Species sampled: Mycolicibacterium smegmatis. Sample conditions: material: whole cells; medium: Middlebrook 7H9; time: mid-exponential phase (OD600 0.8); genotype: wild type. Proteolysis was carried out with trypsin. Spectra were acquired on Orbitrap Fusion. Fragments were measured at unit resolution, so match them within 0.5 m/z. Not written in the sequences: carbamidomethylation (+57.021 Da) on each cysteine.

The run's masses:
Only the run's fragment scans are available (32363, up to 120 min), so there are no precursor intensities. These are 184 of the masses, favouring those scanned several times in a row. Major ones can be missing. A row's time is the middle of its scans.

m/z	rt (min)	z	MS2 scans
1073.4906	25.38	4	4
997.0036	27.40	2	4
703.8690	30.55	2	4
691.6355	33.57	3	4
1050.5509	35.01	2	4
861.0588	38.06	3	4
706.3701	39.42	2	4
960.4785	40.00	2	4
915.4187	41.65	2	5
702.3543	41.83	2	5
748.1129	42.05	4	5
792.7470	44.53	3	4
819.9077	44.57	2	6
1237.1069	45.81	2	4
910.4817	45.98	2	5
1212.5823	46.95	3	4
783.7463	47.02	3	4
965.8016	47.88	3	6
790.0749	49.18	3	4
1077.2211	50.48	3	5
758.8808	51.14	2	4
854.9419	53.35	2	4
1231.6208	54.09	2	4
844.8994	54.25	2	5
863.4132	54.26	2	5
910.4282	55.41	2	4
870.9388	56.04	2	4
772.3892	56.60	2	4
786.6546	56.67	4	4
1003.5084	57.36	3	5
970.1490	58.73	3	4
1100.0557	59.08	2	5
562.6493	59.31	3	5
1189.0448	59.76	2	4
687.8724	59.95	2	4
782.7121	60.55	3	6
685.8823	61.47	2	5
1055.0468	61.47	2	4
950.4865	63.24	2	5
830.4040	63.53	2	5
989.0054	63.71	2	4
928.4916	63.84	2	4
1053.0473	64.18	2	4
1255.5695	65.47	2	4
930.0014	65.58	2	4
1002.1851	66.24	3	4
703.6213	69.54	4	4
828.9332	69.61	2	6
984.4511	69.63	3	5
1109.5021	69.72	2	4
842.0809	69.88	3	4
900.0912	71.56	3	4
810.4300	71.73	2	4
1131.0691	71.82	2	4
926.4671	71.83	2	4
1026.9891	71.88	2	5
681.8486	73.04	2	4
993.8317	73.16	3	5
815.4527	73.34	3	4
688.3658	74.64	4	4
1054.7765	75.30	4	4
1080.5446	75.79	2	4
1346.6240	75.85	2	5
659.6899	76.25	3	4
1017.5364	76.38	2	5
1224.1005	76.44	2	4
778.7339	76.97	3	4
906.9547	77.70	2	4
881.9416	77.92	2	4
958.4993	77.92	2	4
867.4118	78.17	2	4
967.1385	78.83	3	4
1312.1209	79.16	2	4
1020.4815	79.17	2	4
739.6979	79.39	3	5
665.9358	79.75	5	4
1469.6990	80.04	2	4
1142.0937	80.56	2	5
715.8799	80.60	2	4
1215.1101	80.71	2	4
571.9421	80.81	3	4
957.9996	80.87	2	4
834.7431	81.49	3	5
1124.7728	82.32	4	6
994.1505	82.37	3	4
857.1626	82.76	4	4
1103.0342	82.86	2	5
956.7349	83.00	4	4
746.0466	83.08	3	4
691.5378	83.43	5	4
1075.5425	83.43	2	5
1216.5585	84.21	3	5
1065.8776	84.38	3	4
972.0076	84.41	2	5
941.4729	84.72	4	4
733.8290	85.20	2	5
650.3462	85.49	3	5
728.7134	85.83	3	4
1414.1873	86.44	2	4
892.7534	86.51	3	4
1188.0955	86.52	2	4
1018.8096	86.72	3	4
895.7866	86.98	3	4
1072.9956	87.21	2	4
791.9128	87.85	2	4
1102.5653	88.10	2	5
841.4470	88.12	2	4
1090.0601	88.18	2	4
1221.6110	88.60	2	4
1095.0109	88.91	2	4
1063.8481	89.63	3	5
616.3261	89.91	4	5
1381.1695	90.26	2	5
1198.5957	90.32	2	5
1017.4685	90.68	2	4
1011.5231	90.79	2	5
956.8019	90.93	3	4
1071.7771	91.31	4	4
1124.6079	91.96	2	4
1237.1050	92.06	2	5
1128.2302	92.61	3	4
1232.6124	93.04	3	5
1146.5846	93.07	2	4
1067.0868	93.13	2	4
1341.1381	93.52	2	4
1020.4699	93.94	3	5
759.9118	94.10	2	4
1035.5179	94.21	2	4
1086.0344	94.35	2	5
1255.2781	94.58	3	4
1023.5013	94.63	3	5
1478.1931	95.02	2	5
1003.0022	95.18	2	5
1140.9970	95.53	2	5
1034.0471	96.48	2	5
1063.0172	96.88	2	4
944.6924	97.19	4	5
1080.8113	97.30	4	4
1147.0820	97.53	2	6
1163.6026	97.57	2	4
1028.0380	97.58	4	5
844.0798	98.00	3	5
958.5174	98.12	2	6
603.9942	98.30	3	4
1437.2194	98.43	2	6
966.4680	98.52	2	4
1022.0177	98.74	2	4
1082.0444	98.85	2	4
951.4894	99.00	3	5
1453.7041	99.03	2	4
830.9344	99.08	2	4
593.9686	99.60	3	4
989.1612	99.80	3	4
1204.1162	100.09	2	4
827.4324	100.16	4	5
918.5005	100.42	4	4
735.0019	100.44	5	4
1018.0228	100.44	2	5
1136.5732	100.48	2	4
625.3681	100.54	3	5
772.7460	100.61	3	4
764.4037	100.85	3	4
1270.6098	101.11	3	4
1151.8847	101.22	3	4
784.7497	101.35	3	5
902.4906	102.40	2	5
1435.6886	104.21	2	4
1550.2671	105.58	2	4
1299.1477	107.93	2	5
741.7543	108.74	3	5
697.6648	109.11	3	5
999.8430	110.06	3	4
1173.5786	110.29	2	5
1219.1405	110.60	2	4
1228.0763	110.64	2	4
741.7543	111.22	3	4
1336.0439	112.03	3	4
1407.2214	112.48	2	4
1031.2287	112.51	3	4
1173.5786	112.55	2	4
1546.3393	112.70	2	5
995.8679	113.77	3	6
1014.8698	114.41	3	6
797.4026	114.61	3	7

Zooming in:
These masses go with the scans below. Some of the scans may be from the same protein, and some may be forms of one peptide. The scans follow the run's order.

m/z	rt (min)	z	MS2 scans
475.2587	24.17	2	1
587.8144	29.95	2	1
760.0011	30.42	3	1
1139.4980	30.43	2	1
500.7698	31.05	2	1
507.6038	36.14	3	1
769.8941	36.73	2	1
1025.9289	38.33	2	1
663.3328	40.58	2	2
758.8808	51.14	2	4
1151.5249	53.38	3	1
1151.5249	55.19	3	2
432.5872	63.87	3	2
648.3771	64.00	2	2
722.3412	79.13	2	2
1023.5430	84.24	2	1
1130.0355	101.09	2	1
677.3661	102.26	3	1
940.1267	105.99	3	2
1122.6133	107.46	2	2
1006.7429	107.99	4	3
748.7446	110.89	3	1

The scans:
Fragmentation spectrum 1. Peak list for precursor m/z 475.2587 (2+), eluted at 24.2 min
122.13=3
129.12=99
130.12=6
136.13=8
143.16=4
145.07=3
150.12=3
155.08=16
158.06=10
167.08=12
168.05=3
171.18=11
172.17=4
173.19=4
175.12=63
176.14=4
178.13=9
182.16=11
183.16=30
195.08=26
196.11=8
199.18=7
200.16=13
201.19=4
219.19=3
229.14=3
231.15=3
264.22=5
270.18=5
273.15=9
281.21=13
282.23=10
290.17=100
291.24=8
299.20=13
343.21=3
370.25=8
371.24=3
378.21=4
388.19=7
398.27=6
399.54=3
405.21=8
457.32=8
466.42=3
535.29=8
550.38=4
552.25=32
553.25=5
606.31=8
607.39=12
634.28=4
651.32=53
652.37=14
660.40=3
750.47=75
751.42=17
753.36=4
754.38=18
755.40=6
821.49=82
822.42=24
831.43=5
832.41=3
Peak labels: 175.12 (y(1)), 290.17 (y(2)), 405.21 (y(3)), 552.25 (y(4)), 651.32 (y(5)), 750.47 (y(6)), 821.49 (y(7)), 200.16 (b(2)), 299.20 (b(3)), 398.27 (b(4)), 660.40 (b(6)), 158.06 (y(1)-NH3), 535.29 (y(4)-NH3), 634.28 (y(5)-NH3), 182.16 (b(2)-H2O), 183.16 (b(2)-NH3), 281.21 (b(3)-H2O), 370.25 (a(4)), 273.15 (y(2)-NH3 or b(5)²⁺), 553.25 (y(4) isotope), 652.37 (y(5) isotope), 751.42 (y(6) isotope), 822.42 (y(7) isotope)
Peptide call: KAVVFDDR
Estimated confidence: very strong, 99%
Protein: Fatty acid synthase (MSMEI_4637, I7GCU8)

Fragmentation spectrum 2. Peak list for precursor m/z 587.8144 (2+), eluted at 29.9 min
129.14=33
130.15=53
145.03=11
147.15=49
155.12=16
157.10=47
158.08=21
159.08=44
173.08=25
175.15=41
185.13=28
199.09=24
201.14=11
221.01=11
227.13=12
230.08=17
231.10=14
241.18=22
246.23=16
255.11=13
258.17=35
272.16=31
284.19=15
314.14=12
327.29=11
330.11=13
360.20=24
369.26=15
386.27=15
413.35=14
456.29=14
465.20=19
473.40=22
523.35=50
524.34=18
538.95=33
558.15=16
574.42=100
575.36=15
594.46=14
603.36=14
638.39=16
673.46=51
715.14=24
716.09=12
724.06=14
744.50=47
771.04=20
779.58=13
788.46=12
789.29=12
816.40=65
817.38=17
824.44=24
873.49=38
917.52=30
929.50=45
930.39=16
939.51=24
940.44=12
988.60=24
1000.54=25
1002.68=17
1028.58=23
Peak labels: 147.15 (y(1)), 246.23 (y(2)), 603.36 (y(5)), 917.52 (y(8)), 988.60 (y(9)), 258.17 (b(2)), 816.40 (b(7)), 929.50 (b(8)), 1028.58 (b(9)), 129.14 (y(1)-H2O), 130.15 (y(1)-NH3), 456.29 (y(4)-H2O), 230.08 (a(2)), 1000.54 (a(9)), 817.38 (b(7) isotope), 930.39 (b(8) isotope)
Peptide call: WASAREDLVK
Estimated confidence: very strong, 99%
Protein: Fatty acid synthase (MSMEI_4637, I7GCU8)

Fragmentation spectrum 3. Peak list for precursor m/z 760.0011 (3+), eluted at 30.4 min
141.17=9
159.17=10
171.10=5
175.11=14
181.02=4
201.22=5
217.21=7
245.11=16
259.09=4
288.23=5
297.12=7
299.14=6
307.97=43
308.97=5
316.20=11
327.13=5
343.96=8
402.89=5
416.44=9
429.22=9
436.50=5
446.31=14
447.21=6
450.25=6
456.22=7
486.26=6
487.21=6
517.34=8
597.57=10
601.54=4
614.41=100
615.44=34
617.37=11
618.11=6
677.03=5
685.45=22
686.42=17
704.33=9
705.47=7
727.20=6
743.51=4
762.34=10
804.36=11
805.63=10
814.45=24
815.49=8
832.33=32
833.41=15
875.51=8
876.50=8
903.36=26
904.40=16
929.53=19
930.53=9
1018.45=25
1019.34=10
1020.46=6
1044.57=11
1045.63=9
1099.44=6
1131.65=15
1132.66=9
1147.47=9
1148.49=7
Peak labels: 175.11 (y(1)), 288.23 (y(2)), 446.31 (y(4)), 517.34 (y(5)), 614.41 (y(6)), 307.97 (y(6)²⁺), 685.45 (y(7)), 814.45 (y(8)), 929.53 (y(9)), 1044.57 (y(10)), 1131.65 (y(11)), 486.26 (b(4)), 617.37 (b(5)), 704.33 (b(6)), 832.33 (b(8)), 903.36 (b(9)), 1018.45 (b(10)), 1147.47 (b(11)), 429.22 (y(4)-NH3), 804.36 (a(8)), 447.21 (y(4) isotope), 615.44 (y(6) isotope), 815.49 (y(8) isotope), 833.41 (b(8) isotope), 904.40 (b(9) isotope), 930.53 (y(9) isotope), 1019.34 (b(10) isotope), 1045.63 (y(10) isotope), 1132.66 (y(11) isotope), 1148.49 (b(11) isotope)
Peptide call: AREEMSGAADESDDEAPAGTIR
Estimated confidence: very strong, 99%
Protein: Fatty acid synthase (MSMEI_4637, I7GCU8)

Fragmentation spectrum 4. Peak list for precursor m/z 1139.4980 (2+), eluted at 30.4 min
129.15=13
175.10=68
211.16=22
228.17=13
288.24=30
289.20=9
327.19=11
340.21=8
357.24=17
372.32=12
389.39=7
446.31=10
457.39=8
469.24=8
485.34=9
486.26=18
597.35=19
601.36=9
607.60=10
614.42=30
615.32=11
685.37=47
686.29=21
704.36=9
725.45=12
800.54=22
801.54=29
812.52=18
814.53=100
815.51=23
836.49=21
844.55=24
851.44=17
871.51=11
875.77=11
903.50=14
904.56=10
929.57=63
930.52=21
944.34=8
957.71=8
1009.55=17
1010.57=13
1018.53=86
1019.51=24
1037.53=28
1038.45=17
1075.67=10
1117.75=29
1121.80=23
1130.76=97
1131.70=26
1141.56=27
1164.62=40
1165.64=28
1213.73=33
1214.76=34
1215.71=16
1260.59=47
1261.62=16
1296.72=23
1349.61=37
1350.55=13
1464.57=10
Same neutral mass as scan 3, in a different charge state and at about the same time. Recurring here: that scan's b(10), y(1), y(2), y(4), y(6), y(7), y(8) and y(9).
Peak labels: 175.10 (y(1)), 288.24 (y(2)), 389.39 (y(3)), 446.31 (y(4)), 614.42 (y(6)), 685.37 (y(7)), 814.53 (y(8)), 929.57 (y(9)), 1260.59 (y(12)), 228.17 (b(2)), 357.24 (b(3)), 486.26 (b(4)), 704.36 (b(6)), 903.50 (b(9)), 1018.53 (b(10)), 1349.61 (b(13)), 1464.57 (b(14)), 372.32 (y(3)-NH3), 597.35 (y(6)-NH3), 211.16 (b(2)-NH3), 340.21 (b(3)-NH3), 469.24 (b(4)-NH3), 1130.76 (parent-H2O²⁺), 615.32 (y(6) isotope), 815.51 (y(8) isotope), 904.56 (b(9) isotope), 930.52 (y(9) isotope), 1019.51 (b(10) isotope), 1261.62 (y(12) isotope), 1350.55 (b(13) isotope)
Peptide call: AREEMSGAADESDDEAPAGTIR
Estimated confidence: very strong, 99%
Protein: Fatty acid synthase (MSMEI_4637, I7GCU8)

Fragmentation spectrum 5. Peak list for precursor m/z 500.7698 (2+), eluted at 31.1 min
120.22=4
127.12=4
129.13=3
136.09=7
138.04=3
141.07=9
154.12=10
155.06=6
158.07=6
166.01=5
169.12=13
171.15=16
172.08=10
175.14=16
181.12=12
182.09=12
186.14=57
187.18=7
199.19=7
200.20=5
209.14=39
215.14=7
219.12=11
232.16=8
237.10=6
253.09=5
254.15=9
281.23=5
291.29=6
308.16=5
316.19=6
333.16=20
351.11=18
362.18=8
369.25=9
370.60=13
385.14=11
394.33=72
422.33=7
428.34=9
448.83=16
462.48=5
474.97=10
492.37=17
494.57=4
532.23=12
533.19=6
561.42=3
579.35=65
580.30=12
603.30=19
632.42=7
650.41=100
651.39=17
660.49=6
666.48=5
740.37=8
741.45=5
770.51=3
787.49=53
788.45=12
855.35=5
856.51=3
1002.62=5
Peak labels: 175.14 (y(1)), 232.16 (y(2)), 492.37 (y(4)), 579.35 (y(5)), 650.41 (y(6)), 787.49 (y(7)), 394.33 (y(7)²⁺), 351.11 (b(3)), 422.33 (b(4)), 158.07 (y(1)-NH3), 215.14 (y(2)-NH3), 362.18 (y(3)-NH3), 561.42 (y(5)-H2O), 632.42 (y(6)-H2O), 770.51 (y(7)-NH3), 333.16 (b(3)-H2O), 186.14 (a(2)), 120.22 (imm. F), 580.30 (y(5) isotope), 651.39 (y(6) isotope), 788.45 (y(7) isotope)
Peptide call: NVHASLFGR
Estimated confidence: very strong, 99%
Protein: Fatty acid synthase (MSMEI_4637, I7GCU8)

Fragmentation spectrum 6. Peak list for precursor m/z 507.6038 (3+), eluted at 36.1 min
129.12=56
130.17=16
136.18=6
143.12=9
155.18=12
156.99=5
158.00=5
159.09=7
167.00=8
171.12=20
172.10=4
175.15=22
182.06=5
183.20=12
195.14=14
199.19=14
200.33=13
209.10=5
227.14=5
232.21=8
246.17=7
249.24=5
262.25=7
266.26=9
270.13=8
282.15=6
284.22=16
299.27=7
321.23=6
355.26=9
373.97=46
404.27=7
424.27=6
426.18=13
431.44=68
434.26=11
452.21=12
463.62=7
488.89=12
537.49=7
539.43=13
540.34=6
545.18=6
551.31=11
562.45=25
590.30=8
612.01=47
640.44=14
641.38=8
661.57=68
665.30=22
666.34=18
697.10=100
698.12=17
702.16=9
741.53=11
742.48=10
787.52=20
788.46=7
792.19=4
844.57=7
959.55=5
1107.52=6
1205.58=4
Peak labels: 175.15 (y(1)), 246.17 (y(2)), 167.00 (y(3)²⁺), 404.27 (y(4)), 590.30 (y(5)), 373.97 (y(6)²⁺), 431.44 (y(7)²⁺), 488.89 (y(8)²⁺), 562.45 (y(9)²⁺), 612.01 (y(10)²⁺), 661.57 (y(11)²⁺), 697.10 (y(12)²⁺), 299.27 (b(3)), 545.18 (b(5)), 426.18 (b(11)³⁺), 1205.58 (y(10)-NH3), 182.06 (b(2)-H2O), 183.20 (b(2)-NH3), 665.30 (b(12)-NH3²⁺ or b(12)-H2O²⁺), 159.09 (imm. W)
Peptide call: KAVVFDDRWASAR
Estimated confidence: very strong, 99%
Protein: Fatty acid synthase (MSMEI_4637, I7GCU8)

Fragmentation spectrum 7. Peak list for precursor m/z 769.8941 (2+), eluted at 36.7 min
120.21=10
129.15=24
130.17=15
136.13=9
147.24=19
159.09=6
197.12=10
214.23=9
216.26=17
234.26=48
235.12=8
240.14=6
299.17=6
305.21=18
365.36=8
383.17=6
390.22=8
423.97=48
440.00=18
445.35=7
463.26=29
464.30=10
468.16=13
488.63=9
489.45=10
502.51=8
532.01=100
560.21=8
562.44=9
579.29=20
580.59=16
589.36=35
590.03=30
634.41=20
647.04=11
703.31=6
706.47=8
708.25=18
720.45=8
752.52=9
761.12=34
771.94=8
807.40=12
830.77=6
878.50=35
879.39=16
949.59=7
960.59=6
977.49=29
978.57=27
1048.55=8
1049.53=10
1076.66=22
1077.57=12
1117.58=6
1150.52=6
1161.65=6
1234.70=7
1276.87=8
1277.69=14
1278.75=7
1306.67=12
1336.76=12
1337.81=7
Peak labels: 147.24 (y(1)), 234.26 (y(2)), 305.21 (y(3)), 463.26 (y(5)), 562.44 (y(6)), 214.23 (b(2)), 579.29 (b(5)), 708.25 (b(6)), 807.40 (b(7)), 878.50 (b(8)), 440.00 (b(8)²⁺), 977.49 (b(9)), 489.45 (b(9)²⁺), 1076.66 (b(10)), 589.36 (b(11)²⁺), 1234.70 (b(12)), 129.15 (y(1)-H2O), 216.26 (y(2)-H2O), 445.35 (y(5)-H2O), 197.12 (b(2)-NH3), 949.59 (a(9)), 1048.55 (a(10)), 1277.69 (a(13)), 761.12 (parent-H2O²⁺), 136.13 (imm. Y), 879.39 (b(8) isotope), 1077.57 (b(10) isotope)
Peptide call: GRYSDEVAVVTGASK
Estimated confidence: very strong, 99%
Protein: Fatty acid synthase (MSMEI_4637, I7GCU8)

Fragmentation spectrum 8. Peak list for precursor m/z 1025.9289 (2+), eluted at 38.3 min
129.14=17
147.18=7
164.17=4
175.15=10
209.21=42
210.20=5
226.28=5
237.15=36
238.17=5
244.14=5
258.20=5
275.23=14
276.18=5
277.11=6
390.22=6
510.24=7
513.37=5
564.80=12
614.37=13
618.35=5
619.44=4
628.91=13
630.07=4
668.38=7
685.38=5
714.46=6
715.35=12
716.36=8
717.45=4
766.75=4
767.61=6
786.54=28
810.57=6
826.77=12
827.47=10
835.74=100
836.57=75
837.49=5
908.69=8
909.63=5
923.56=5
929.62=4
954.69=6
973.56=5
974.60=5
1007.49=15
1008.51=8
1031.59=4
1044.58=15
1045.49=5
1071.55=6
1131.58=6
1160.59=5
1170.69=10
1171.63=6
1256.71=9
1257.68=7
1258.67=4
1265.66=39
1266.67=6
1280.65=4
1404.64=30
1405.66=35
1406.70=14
Compared with scan 4, this peptide measures about 227.14 Da lighter. Recurring here: that scan's y(1), y(6), y(7) and y(9).
Peak labels: 175.15 (y(1)), 614.37 (y(6)), 685.38 (y(7)), 929.62 (y(9)), 1044.58 (y(10)), 1131.58 (y(11)), 390.22 (b(3)), 1007.49 (b(10)), 668.38 (y(7)-NH3), 1008.51 (b(10) isotope), 1045.49 (y(10) isotope)
Peptide call: EEMSGAADESDDEAPAGTIR
Estimated confidence: strong, 90%
Protein: Fatty acid synthase (MSMEI_4637, I7GCU8)

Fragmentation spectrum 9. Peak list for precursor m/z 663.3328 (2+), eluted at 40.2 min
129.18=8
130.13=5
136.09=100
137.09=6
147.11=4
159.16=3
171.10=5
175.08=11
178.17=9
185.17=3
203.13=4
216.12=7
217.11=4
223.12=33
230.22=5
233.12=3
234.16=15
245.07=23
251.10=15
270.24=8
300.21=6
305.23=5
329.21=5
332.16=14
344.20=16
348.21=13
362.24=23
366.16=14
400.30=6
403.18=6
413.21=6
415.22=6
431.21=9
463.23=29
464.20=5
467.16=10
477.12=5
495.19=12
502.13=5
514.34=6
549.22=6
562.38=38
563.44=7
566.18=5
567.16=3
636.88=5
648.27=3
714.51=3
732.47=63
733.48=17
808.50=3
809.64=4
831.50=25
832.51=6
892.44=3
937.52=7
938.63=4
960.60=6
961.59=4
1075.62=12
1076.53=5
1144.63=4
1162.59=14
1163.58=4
Compared with scan 7, this peptide measures about 213.12 Da lighter. Recurring here: scan 7's y(1), y(2), y(3), y(5) and y(6). Shifted by that mass: scan 7's b(5) to 366.16 (b(3) here), b(6) to 495.19 (b(4) here).
Peak labels: 147.11 (y(1)), 234.16 (y(2)), 305.23 (y(3)), 362.24 (y(4)), 463.23 (y(5)), 562.38 (y(6)), 732.47 (y(8)), 831.50 (y(9)), 960.60 (y(10)), 1075.62 (y(11)), 1162.59 (y(12)), 251.10 (b(2)), 366.16 (b(3)), 495.19 (b(4)), 129.18 (y(1)-H2O), 216.12 (y(2)-H2O), 344.20 (y(4)-H2O), 714.51 (y(8)-H2O), 1144.63 (y(12)-H2O), 233.12 (b(2)-H2O), 348.21 (b(3)-H2O), 477.12 (b(4)-H2O), 223.12 (a(2)), 467.16 (a(4)), 566.18 (a(5)), 464.20 (y(5) isotope), 563.44 (y(6) isotope), 733.48 (y(8) isotope), 832.51 (y(9) isotope), 961.59 (y(10) isotope), 1076.53 (y(11) isotope), 1163.58 (y(12) isotope)
Peptide call: YSDEVAVVTGASK
Estimated confidence: very strong, 99%
Protein: Fatty acid synthase (MSMEI_4637, I7GCU8)

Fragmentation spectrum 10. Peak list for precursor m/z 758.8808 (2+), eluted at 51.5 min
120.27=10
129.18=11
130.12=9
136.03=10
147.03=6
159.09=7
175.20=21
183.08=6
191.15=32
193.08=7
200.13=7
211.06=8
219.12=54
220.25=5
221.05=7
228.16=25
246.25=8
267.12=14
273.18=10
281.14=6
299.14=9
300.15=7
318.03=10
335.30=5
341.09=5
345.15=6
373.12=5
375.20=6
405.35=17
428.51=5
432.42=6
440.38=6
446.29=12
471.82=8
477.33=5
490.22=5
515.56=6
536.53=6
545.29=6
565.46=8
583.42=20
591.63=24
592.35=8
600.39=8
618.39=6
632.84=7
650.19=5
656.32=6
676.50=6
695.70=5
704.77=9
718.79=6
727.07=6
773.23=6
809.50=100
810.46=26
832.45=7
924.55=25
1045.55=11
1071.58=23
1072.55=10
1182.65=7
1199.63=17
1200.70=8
Peak labels: 175.20 (y(1)), 246.25 (y(2)), 345.15 (y(3)), 583.42 (y(5)), 809.50 (y(7)), 405.35 (y(7)²⁺), 924.55 (y(8)), 1199.63 (y(10)), 600.39 (y(10)²⁺), 219.12 (b(2)), 228.16 (y(2)-H2O), 1182.65 (y(10)-NH3), 191.15 (a(2)), 446.29 (b(4) or y(4)), 1071.58 (y(9) or b(9)), 120.27 (imm. F), 810.46 (y(7) isotope), 1200.70 (y(10) isotope)
Peptide call: AFVQFDPEHTVAR
Estimated confidence: very strong, 99%
Protein: Fatty acid synthase (MSMEI_4637, I7GCU8)

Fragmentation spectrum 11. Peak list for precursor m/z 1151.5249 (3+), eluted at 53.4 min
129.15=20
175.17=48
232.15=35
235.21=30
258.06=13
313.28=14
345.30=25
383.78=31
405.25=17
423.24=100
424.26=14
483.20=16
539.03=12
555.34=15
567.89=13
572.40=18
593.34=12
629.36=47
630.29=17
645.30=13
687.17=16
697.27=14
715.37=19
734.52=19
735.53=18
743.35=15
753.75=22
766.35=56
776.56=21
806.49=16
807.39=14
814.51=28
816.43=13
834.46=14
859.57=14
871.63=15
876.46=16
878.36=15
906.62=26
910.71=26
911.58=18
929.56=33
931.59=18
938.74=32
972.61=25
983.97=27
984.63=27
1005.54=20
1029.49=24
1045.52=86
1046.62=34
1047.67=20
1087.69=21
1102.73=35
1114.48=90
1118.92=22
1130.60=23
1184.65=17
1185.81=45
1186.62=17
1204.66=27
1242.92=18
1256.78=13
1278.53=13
Peak labels: 175.17 (y(1)), 232.15 (y(2)), 345.30 (y(3)), 572.40 (y(5)), 629.36 (y(6)), 766.35 (y(7)), 383.78 (y(7)²⁺), 929.56 (y(8)), 539.03 (y(9)²⁺), 423.24 (b(3)), 834.46 (b(7)), 1278.53 (b(12)), 555.34 (y(5)-NH3), 405.25 (b(3)-H2O), 816.43 (b(7)-H2O), 1204.66 (b(11)-NH3), 806.49 (a(7)), 424.26 (b(3) isotope), 630.29 (y(6) isotope)
Peptide call: WVHPSQVASTQGTGMGGMTSM(ox)QTM(ox)YHGNLLGR
Estimated confidence: very weak, 20%
Lower-ranked matches: WVHPSQVASTQGTGM(ox)GGMTSMQTM(ox)YHGNLLGR (very weak, 20%); WVHPSQVASTQGTGM(ox)GGMTSM(ox)QTMYHGNLLGR (very weak, 15%); WVHPSQVASTQGTGMGGM(ox)TSMQTM(ox)YHGNLLGR (very weak, 15%)
Protein: Fatty acid synthase (MSMEI_4637, I7GCU8), if the peptide is right

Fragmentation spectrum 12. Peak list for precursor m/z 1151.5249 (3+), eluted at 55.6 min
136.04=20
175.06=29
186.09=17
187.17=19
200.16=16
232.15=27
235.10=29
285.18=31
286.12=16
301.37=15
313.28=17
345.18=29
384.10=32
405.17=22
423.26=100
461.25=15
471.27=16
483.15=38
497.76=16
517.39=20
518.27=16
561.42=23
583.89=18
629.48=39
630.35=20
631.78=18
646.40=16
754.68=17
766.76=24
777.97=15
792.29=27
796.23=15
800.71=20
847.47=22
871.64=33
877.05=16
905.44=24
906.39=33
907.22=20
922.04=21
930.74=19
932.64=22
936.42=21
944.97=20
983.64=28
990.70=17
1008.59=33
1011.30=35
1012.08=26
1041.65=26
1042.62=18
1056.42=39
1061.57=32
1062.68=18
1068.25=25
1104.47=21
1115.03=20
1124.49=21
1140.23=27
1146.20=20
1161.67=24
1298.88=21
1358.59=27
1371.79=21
Peak labels: 175.06 (y(1)), 232.15 (y(2)), 345.18 (y(3)), 629.48 (y(6)), 384.10 (y(7)²⁺), 1161.67 (y(10)), 1056.42 (y(30)³⁺), 423.26 (b(3)), 905.44 (b(8)), 405.17 (b(3)-H2O), 1008.59 (y(18)²⁺ or b(20)²⁺), 136.04 (imm. Y), 630.35 (y(6) isotope)
Peptide call: WVHPSQVASTQGTGM(ox)GGMTSM(ox)QTMYHGNLLGR
Estimated confidence: very weak, 25%
Lower-ranked matches: WVHPSQVASTQGTGM(ox)GGM(ox)TSMQTMYHGNLLGR (very weak, 20%); WVHPSQVASTQGTGMGGM(ox)TSM(ox)QTMYHGNLLGR (very weak, 20%); WVHPSQVASTQGTGMGGMTSM(ox)QTM(ox)YHGNLLGR (very weak, 10%)
Protein: Fatty acid synthase (MSMEI_4637, I7GCU8), if the peptide is right

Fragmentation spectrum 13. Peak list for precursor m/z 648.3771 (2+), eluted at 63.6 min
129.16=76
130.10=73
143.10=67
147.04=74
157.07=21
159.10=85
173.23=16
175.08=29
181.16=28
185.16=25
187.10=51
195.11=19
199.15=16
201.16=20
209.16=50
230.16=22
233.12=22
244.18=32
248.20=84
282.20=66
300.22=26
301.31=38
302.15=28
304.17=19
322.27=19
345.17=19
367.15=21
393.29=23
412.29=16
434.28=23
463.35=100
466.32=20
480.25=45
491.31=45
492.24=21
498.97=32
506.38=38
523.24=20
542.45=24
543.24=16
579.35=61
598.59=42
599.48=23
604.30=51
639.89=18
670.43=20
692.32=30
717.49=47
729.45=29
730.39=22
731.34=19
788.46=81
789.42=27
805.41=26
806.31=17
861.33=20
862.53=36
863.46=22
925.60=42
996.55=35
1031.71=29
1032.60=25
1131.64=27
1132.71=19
Peak labels: 147.04 (y(1)), 248.20 (y(2)), 434.28 (y(3)), 491.31 (y(4)), 604.30 (y(5)), 717.49 (y(6)), 788.46 (y(7)), 925.60 (y(8)), 463.35 (y(8)²⁺), 996.55 (y(9)), 498.97 (y(9)²⁺), 187.10 (b(2)), 300.22 (b(3)), 579.35 (b(6)), 692.32 (b(7)), 805.41 (b(8)), 862.53 (b(9)), 129.16 (y(1)-H2O), 230.16 (y(2)-H2O), 282.20 (b(3)-H2O), 1131.64 (b(11)-H2O), 480.25 (a(5)), 789.42 (y(7) isotope), 806.31 (b(8) isotope), 863.46 (b(9) isotope), 1132.71 (b(11)-H2O isotope)
Peptide call: VSLAHALIGWTK
Estimated confidence: very strong, 99%
Protein: Fatty acid synthase (MSMEI_4637, I7GCU8)

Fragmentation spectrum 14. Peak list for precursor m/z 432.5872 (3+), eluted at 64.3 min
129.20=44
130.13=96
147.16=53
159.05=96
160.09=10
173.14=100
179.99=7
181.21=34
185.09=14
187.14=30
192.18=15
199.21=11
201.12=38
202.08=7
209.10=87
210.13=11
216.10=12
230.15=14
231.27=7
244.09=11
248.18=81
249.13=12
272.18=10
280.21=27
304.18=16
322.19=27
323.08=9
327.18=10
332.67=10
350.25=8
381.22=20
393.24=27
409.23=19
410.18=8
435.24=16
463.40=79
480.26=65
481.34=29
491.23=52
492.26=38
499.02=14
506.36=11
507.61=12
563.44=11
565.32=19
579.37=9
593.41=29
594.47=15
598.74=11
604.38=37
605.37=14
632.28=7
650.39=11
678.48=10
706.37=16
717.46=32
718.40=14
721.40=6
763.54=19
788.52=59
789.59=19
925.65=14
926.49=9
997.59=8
The same neutral mass as scan 13, at another charge. The peaks in common include that scan's y(2), y(4), y(5), y(6), y(7), y(8), y(8)²⁺ and y(9)²⁺.
Peak labels: 147.16 (y(1)), 248.18 (y(2)), 491.23 (y(4)), 604.38 (y(5)), 717.46 (y(6)), 788.52 (y(7)), 925.65 (y(8)), 463.40 (y(8)²⁺), 499.02 (y(9)²⁺), 598.74 (y(11)²⁺), 187.14 (b(2)), 579.37 (b(6)), 129.20 (y(1)-H2O), 130.13 (y(1)-NH3), 230.15 (y(2)-H2O), 272.18 (a(3)), 159.05 (imm. W), 605.37 (y(5) isotope), 718.40 (y(6) isotope), 789.59 (y(7) isotope), 926.49 (y(8) isotope)
Peptide call: VSLAHALIGWTK
Estimated confidence: very strong, 99%
Protein: Fatty acid synthase (MSMEI_4637, I7GCU8)

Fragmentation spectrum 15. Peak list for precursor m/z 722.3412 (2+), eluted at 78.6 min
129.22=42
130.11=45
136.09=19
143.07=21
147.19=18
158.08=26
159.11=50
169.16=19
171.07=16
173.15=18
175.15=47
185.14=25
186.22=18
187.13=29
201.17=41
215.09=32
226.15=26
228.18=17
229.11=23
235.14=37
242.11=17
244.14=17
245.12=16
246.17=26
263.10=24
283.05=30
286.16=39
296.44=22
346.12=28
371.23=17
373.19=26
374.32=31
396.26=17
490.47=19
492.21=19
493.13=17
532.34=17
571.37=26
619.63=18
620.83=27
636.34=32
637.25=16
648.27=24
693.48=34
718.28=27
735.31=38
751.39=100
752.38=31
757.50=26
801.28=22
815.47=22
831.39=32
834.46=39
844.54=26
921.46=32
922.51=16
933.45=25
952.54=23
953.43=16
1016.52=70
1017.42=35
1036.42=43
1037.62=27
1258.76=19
Peak labels: 175.15 (y(1)), 246.17 (y(2)), 648.27 (y(6)), 735.31 (y(7)), 834.46 (y(8)), 933.45 (y(9)), 263.10 (b(2)), 158.08 (y(1)-NH3), 228.18 (y(2)-H2O), 229.11 (y(2)-NH3), 718.28 (y(7)-NH3), 346.12 (b(3)-H2O), 235.14 (a(2))
Peptide call: DFTFVVSSEADAR
Estimated confidence: very strong, 99%
Protein: Fatty acid synthase (MSMEI_4637, I7GCU8)

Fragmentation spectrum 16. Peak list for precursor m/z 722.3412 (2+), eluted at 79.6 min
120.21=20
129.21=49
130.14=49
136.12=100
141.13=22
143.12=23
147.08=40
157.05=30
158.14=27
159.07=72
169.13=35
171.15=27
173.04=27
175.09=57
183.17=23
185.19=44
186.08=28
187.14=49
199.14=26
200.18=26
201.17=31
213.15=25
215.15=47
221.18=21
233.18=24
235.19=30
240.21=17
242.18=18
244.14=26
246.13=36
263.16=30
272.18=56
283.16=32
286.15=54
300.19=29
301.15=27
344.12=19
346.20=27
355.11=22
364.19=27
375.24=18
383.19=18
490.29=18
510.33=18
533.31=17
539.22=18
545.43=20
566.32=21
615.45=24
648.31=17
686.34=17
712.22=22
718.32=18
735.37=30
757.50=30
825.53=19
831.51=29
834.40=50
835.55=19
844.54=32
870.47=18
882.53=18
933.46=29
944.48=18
Same precursor as scan 15. The peaks in common include scan 15's b(2), y(1), y(2), y(6), y(7), y(8) and y(9).
Peak labels: 175.09 (y(1)), 246.13 (y(2)), 648.31 (y(6)), 735.37 (y(7)), 834.40 (y(8)), 933.46 (y(9)), 263.16 (b(2)), 364.19 (b(3)), 157.05 (y(1)-H2O), 344.12 (y(3)-NH3), 718.32 (y(7)-NH3), 346.20 (b(3)-H2O), 235.19 (a(2)), 120.21 (imm. F), 835.55 (y(8) isotope)
Peptide call: DFTFVVSSEADAR
Estimated confidence: very strong, 99%
Protein: Fatty acid synthase (MSMEI_4637, I7GCU8)

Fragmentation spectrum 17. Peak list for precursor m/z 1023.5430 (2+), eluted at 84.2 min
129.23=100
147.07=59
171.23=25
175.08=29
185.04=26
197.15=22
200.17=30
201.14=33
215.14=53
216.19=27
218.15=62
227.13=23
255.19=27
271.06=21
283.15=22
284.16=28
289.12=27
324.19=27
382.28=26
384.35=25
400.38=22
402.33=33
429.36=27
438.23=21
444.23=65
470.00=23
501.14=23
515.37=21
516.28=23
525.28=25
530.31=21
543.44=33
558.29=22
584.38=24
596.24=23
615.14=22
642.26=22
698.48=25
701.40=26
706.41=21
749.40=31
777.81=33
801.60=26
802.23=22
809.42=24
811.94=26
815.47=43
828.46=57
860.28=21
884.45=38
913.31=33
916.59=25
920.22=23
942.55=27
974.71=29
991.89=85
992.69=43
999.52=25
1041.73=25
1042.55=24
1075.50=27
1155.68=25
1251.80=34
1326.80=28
Peak labels: 147.07 (y(1)), 218.15 (y(2)), 289.12 (y(3)), 402.33 (y(4)), 749.40 (y(7)), 809.42 (y(16)²⁺), 860.28 (y(17)²⁺), 916.59 (y(18)²⁺), 215.14 (b(2)), 429.36 (b(4)), 543.44 (b(6)), 828.46 (b(9)), 129.23 (y(1)-H2O), 200.17 (y(2)-H2O), 201.14 (y(2)-NH3), 384.35 (y(4)-H2O), 584.38 (y(6)-H2O), 197.15 (b(2)-H2O), 525.28 (b(6)-H2O), 515.37 (a(6))
Peptide call: VDLTGGLGDIKIDM(ox)AELAAK
Estimated confidence: very strong, 98%
Protein: Fatty acid synthase (MSMEI_4637, I7GCU8)

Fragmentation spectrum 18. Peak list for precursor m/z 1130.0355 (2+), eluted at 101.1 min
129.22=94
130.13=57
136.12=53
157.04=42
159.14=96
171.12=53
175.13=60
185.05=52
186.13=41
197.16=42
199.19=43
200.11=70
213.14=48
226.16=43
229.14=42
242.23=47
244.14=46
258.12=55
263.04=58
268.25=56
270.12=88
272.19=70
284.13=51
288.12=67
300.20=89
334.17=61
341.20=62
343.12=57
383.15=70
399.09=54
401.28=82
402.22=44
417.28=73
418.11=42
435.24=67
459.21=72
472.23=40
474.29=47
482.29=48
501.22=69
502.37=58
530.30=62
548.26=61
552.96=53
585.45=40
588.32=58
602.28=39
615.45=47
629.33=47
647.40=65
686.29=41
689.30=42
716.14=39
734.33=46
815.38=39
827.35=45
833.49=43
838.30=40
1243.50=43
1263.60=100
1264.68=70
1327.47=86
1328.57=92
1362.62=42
Peak labels: 827.35 (y(7)), 1327.47 (y(12)), 263.04 (b(2)), 334.17 (b(3)), 435.24 (b(4)), 548.26 (b(5)), 734.33 (b(6)), 833.49 (b(7)), 530.30 (b(5)-H2O), 815.38 (b(7)-H2O), 136.12 (imm. Y), 159.14 (imm. W)
Peptide call: FDATLWVVPANM(ox)ASYSDIDK
Estimated confidence: strong, 90%
Protein: Fatty acid synthase (MSMEI_4637, I7GCU8)

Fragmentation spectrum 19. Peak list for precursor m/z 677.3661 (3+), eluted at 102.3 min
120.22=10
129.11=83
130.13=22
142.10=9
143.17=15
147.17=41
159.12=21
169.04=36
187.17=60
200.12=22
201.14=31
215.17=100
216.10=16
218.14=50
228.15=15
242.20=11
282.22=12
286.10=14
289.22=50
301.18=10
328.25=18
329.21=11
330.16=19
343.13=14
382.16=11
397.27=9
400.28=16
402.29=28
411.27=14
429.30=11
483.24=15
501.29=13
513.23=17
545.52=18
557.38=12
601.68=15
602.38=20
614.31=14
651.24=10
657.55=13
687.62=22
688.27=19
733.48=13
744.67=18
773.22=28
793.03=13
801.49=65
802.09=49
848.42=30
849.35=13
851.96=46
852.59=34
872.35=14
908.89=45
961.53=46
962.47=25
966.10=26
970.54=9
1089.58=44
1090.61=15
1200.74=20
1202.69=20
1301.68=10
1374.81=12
Compared with scan 17, this peptide measures about 15.99 Da lighter. Shared peaks include that scan's b(2), b(4), y(1), y(2), y(3) and y(4). Moved by the same mass, divided by the ion's charge: scan 17's y(7) to 733.48, y(16)²⁺ to 801.49, y(17)²⁺ to 851.96, y(18)²⁺ to 908.89.
Peak labels: 147.17 (y(1)), 218.14 (y(2)), 289.22 (y(3)), 402.29 (y(4)), 602.38 (y(6)), 733.48 (y(7)), 848.42 (y(8)), 961.53 (y(9)), 1089.58 (y(10)), 545.52 (y(10)²⁺), 1202.69 (y(11)), 1374.81 (y(13)), 688.27 (y(13)²⁺), 744.67 (y(14)²⁺), 773.22 (y(15)²⁺), 801.49 (y(16)²⁺), 851.96 (y(17)²⁺), 908.89 (y(18)²⁺), 966.10 (y(19)²⁺), 215.17 (b(2)), 328.25 (b(3)), 429.30 (b(4)), 129.11 (y(1)-H2O), 200.12 (y(2)-H2O), 201.14 (y(2)-NH3), 513.23 (y(5)-H2O), 411.27 (b(4)-H2O), 187.17 (a(2)), 849.35 (y(8) isotope), 962.47 (y(9) isotope), 1090.61 (y(10) isotope)
Peptide call: VDLTGGLGDIKIDMAELAAK
Estimated confidence: very strong, 99%
Protein: Fatty acid synthase (MSMEI_4637, I7GCU8)

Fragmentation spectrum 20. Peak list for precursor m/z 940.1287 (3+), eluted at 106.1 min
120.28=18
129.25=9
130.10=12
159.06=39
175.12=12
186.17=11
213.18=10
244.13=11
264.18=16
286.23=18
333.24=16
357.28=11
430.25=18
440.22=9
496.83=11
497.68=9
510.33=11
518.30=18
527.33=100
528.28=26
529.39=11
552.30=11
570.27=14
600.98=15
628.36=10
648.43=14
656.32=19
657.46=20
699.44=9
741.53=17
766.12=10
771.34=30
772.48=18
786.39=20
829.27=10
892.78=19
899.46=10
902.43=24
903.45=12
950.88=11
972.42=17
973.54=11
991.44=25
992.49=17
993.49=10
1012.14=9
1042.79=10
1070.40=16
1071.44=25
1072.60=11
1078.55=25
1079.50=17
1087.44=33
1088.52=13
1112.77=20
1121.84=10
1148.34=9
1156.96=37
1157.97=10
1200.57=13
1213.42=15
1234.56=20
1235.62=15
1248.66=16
Peak labels: 175.12 (y(1)), 648.43 (y(6)), 991.44 (y(9)), 1078.55 (y(10)), 1248.66 (y(12)), 570.27 (b(6)), 972.42 (b(10)), 1087.44 (b(11)), 1121.84 (b(22)²⁺), 440.22 (b(5)-NH3), 552.30 (b(6)-H2O), 1070.40 (b(11)-NH3), 159.06 (imm. W), 973.54 (b(10) isotope), 992.49 (y(9) isotope), 1079.50 (y(10) isotope), 1088.52 (b(11) isotope)
Peptide call: TVGAQIPTGFDPTVWGISPDMASSIDR
Estimated confidence: strong, 90%
Protein: Fatty acid synthase (MSMEI_4637, I7GCU8)

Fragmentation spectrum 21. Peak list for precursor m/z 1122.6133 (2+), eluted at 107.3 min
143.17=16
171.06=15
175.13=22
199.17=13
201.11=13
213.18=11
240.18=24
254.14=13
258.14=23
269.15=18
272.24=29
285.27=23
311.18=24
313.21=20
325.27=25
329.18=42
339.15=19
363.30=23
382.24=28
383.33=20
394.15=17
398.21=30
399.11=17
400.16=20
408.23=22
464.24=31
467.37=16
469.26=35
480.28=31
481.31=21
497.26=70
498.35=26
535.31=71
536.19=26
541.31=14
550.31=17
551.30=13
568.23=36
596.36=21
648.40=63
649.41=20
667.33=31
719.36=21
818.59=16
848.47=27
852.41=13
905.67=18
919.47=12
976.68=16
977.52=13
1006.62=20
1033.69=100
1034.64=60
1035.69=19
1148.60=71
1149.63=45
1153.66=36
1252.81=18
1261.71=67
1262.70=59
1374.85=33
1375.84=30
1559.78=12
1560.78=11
Peak labels: 175.13 (y(1)), 363.30 (y(3)), 464.24 (y(4)), 535.31 (y(5)), 648.40 (y(6)), 848.47 (y(8)), 919.47 (y(9)), 976.68 (y(10)), 1033.69 (y(11)), 1148.60 (y(12)), 1261.71 (y(13)), 1374.85 (y(14)), 1559.78 (y(16)), 258.14 (b(3)), 329.18 (b(4)), 400.16 (b(5)), 240.18 (b(3)-H2O), 311.18 (b(4)-H2O), 382.24 (b(5)-H2O), 469.26 (b(6)-H2O), 667.33 (b(8)-H2O), 852.41 (b(10)-H2O), 536.19 (y(5) isotope), 649.41 (y(6) isotope), 1034.64 (y(11) isotope), 1149.63 (y(12) isotope), 1262.70 (y(13) isotope), 1375.84 (y(14) isotope), 1560.78 (y(16) isotope)
Peptide call: GSIAASVVGQLLDGGATVIATTSR
Estimated confidence: very strong, 99%
Protein: Fatty acid synthase (MSMEI_4637, I7GCU8)

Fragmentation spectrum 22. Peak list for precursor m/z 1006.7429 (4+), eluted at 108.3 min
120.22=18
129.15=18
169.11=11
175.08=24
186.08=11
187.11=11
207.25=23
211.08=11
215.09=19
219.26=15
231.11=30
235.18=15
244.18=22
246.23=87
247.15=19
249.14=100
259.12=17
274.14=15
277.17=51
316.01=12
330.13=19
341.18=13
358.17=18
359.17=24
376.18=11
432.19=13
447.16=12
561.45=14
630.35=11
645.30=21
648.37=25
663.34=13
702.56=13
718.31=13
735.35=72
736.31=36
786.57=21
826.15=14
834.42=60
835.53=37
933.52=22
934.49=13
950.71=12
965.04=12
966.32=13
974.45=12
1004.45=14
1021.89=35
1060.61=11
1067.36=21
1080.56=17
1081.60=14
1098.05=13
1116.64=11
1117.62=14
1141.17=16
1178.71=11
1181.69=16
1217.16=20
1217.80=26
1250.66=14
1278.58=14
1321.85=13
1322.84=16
Compared with scan 15, the neutral mass is about 2580.27 Da heavier. The peaks in common include that scan's y(1), y(2), y(6), y(7), y(8) and y(9).
Peak labels: 175.08 (y(1)), 246.23 (y(2)), 432.19 (y(4)), 561.45 (y(5)), 648.37 (y(6)), 735.35 (y(7)), 834.42 (y(8)), 933.52 (y(9)), 1080.56 (y(10)), 1181.69 (y(11)), 786.57 (y(14)²⁺), 1067.36 (y(19)²⁺), 1116.64 (y(20)²⁺), 1321.85 (y(24)²⁺), 1021.89 (y(28)³⁺), 1217.16 (y(34)³⁺), 277.17 (b(2)), 376.18 (b(3)), 663.34 (b(6)), 630.35 (y(6)-H2O), 718.31 (y(7)-NH3), 259.12 (b(2)-H2O), 358.17 (b(3)-H2O), 645.30 (b(6)-H2O), 249.14 (a(2)), 120.22 (imm. F), 736.31 (y(7) isotope), 835.53 (y(8) isotope), 1081.60 (y(10) isotope)
Peptide call: EFVDDGAIDPDHASPLLVSVFLDKDFTFVVSSEADAR
Estimated confidence: very strong, 99%
Protein: Fatty acid synthase (MSMEI_4637, I7GCU8)

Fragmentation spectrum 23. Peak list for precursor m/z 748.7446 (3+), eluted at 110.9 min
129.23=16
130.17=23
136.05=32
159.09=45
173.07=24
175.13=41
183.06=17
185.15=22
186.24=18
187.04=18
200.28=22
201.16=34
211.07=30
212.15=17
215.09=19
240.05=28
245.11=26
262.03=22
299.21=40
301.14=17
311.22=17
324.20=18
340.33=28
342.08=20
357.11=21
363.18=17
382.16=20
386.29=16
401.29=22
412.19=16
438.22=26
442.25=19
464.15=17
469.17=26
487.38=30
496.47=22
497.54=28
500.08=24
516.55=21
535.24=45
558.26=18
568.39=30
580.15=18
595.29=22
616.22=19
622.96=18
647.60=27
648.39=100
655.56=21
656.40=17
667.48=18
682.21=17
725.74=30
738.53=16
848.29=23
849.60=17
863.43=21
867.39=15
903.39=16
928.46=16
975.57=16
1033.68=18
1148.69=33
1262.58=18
The same neutral mass as scan 21, in a different charge state, but 4 min later. The peaks in common include scan 21's y(1), y(3), y(4), y(5), y(6), y(8), y(11) and y(12).
Peak labels: 175.13 (y(1)), 262.03 (y(2)), 363.18 (y(3)), 464.15 (y(4)), 535.24 (y(5)), 648.39 (y(6)), 848.29 (y(8)), 1033.68 (y(11)), 1148.69 (y(12)), 487.38 (b(6)), 245.11 (y(2)-NH3), 240.05 (b(3)-H2O), 311.22 (b(4)-H2O), 382.16 (b(5)-H2O), 469.17 (b(6)-H2O), 568.39 (b(7)-H2O), 667.48 (b(8)-H2O)
Peptide call: GSIAASVVGQLLDGGATVIATTSR
Estimated confidence: strong, 90%
Protein: Fatty acid synthase (MSMEI_4637, I7GCU8)

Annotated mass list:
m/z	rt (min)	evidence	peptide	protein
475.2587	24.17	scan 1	KAVVFDDR	Fatty acid synthase (I7GCU8)
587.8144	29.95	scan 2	WASAREDLVK	Fatty acid synthase (I7GCU8)
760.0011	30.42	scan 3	AREEMSGAADESDDEAPAGTIR	Fatty acid synthase (I7GCU8)
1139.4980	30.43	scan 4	AREEMSGAADESDDEAPAGTIR	Fatty acid synthase (I7GCU8)
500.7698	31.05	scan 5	NVHASLFGR	Fatty acid synthase (I7GCU8)
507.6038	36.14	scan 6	KAVVFDDRWASAR	Fatty acid synthase (I7GCU8)
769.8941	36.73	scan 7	GRYSDEVAVVTGASK	Fatty acid synthase (I7GCU8)
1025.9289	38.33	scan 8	EEMSGAADESDDEAPAGTIR	Fatty acid synthase (I7GCU8)
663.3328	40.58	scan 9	YSDEVAVVTGASK	Fatty acid synthase (I7GCU8)
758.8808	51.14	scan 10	AFVQFDPEHTVAR	Fatty acid synthase (I7GCU8)
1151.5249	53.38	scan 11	WVHPSQVASTQGTGMGGMTSM(ox)QTM(ox)YHGNLLGR (only a guess)	Fatty acid synthase (I7GCU8), if the peptide is right
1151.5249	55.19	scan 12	WVHPSQVASTQGTGM(ox)GGMTSM(ox)QTMYHGNLLGR (only a guess)	Fatty acid synthase (I7GCU8), if the peptide is right
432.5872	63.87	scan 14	VSLAHALIGWTK	Fatty acid synthase (I7GCU8)
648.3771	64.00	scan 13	VSLAHALIGWTK	Fatty acid synthase (I7GCU8)
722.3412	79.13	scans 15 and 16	DFTFVVSSEADAR	Fatty acid synthase (I7GCU8)
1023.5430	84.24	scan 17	VDLTGGLGDIKIDM(ox)AELAAK	Fatty acid synthase (I7GCU8)
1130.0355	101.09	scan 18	FDATLWVVPANM(ox)ASYSDIDK	Fatty acid synthase (I7GCU8)
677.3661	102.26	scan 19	VDLTGGLGDIKIDMAELAAK	Fatty acid synthase (I7GCU8)
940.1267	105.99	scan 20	TVGAQIPTGFDPTVWGISPDMASSIDR	Fatty acid synthase (I7GCU8)
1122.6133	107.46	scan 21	GSIAASVVGQLLDGGATVIATTSR	Fatty acid synthase (I7GCU8)
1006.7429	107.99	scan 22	EFVDDGAIDPDHASPLLVSVFLDKDFTFVVSSEADAR	Fatty acid synthase (I7GCU8)
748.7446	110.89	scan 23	GSIAASVVGQLLDGGATVIATTSR	Fatty acid synthase (I7GCU8)

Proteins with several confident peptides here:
- Scans 1, 2, 3, 4, 5, 6, 7, 8, 9, 10, 13, 14, 15, 16, 17, 18, 19, 20, 21, 22 and 23: 16 peptides of Fatty acid synthase (MSMEI_4637, I7GCU8). These scans cover residues 2052-2069, 2113-2121, 2132-2170, 2189-2208, 2330-2341, 2392-2433, 2542-2591 and 2620-2646 of its 3089 residues. Scans 11 and 12 may belong here too.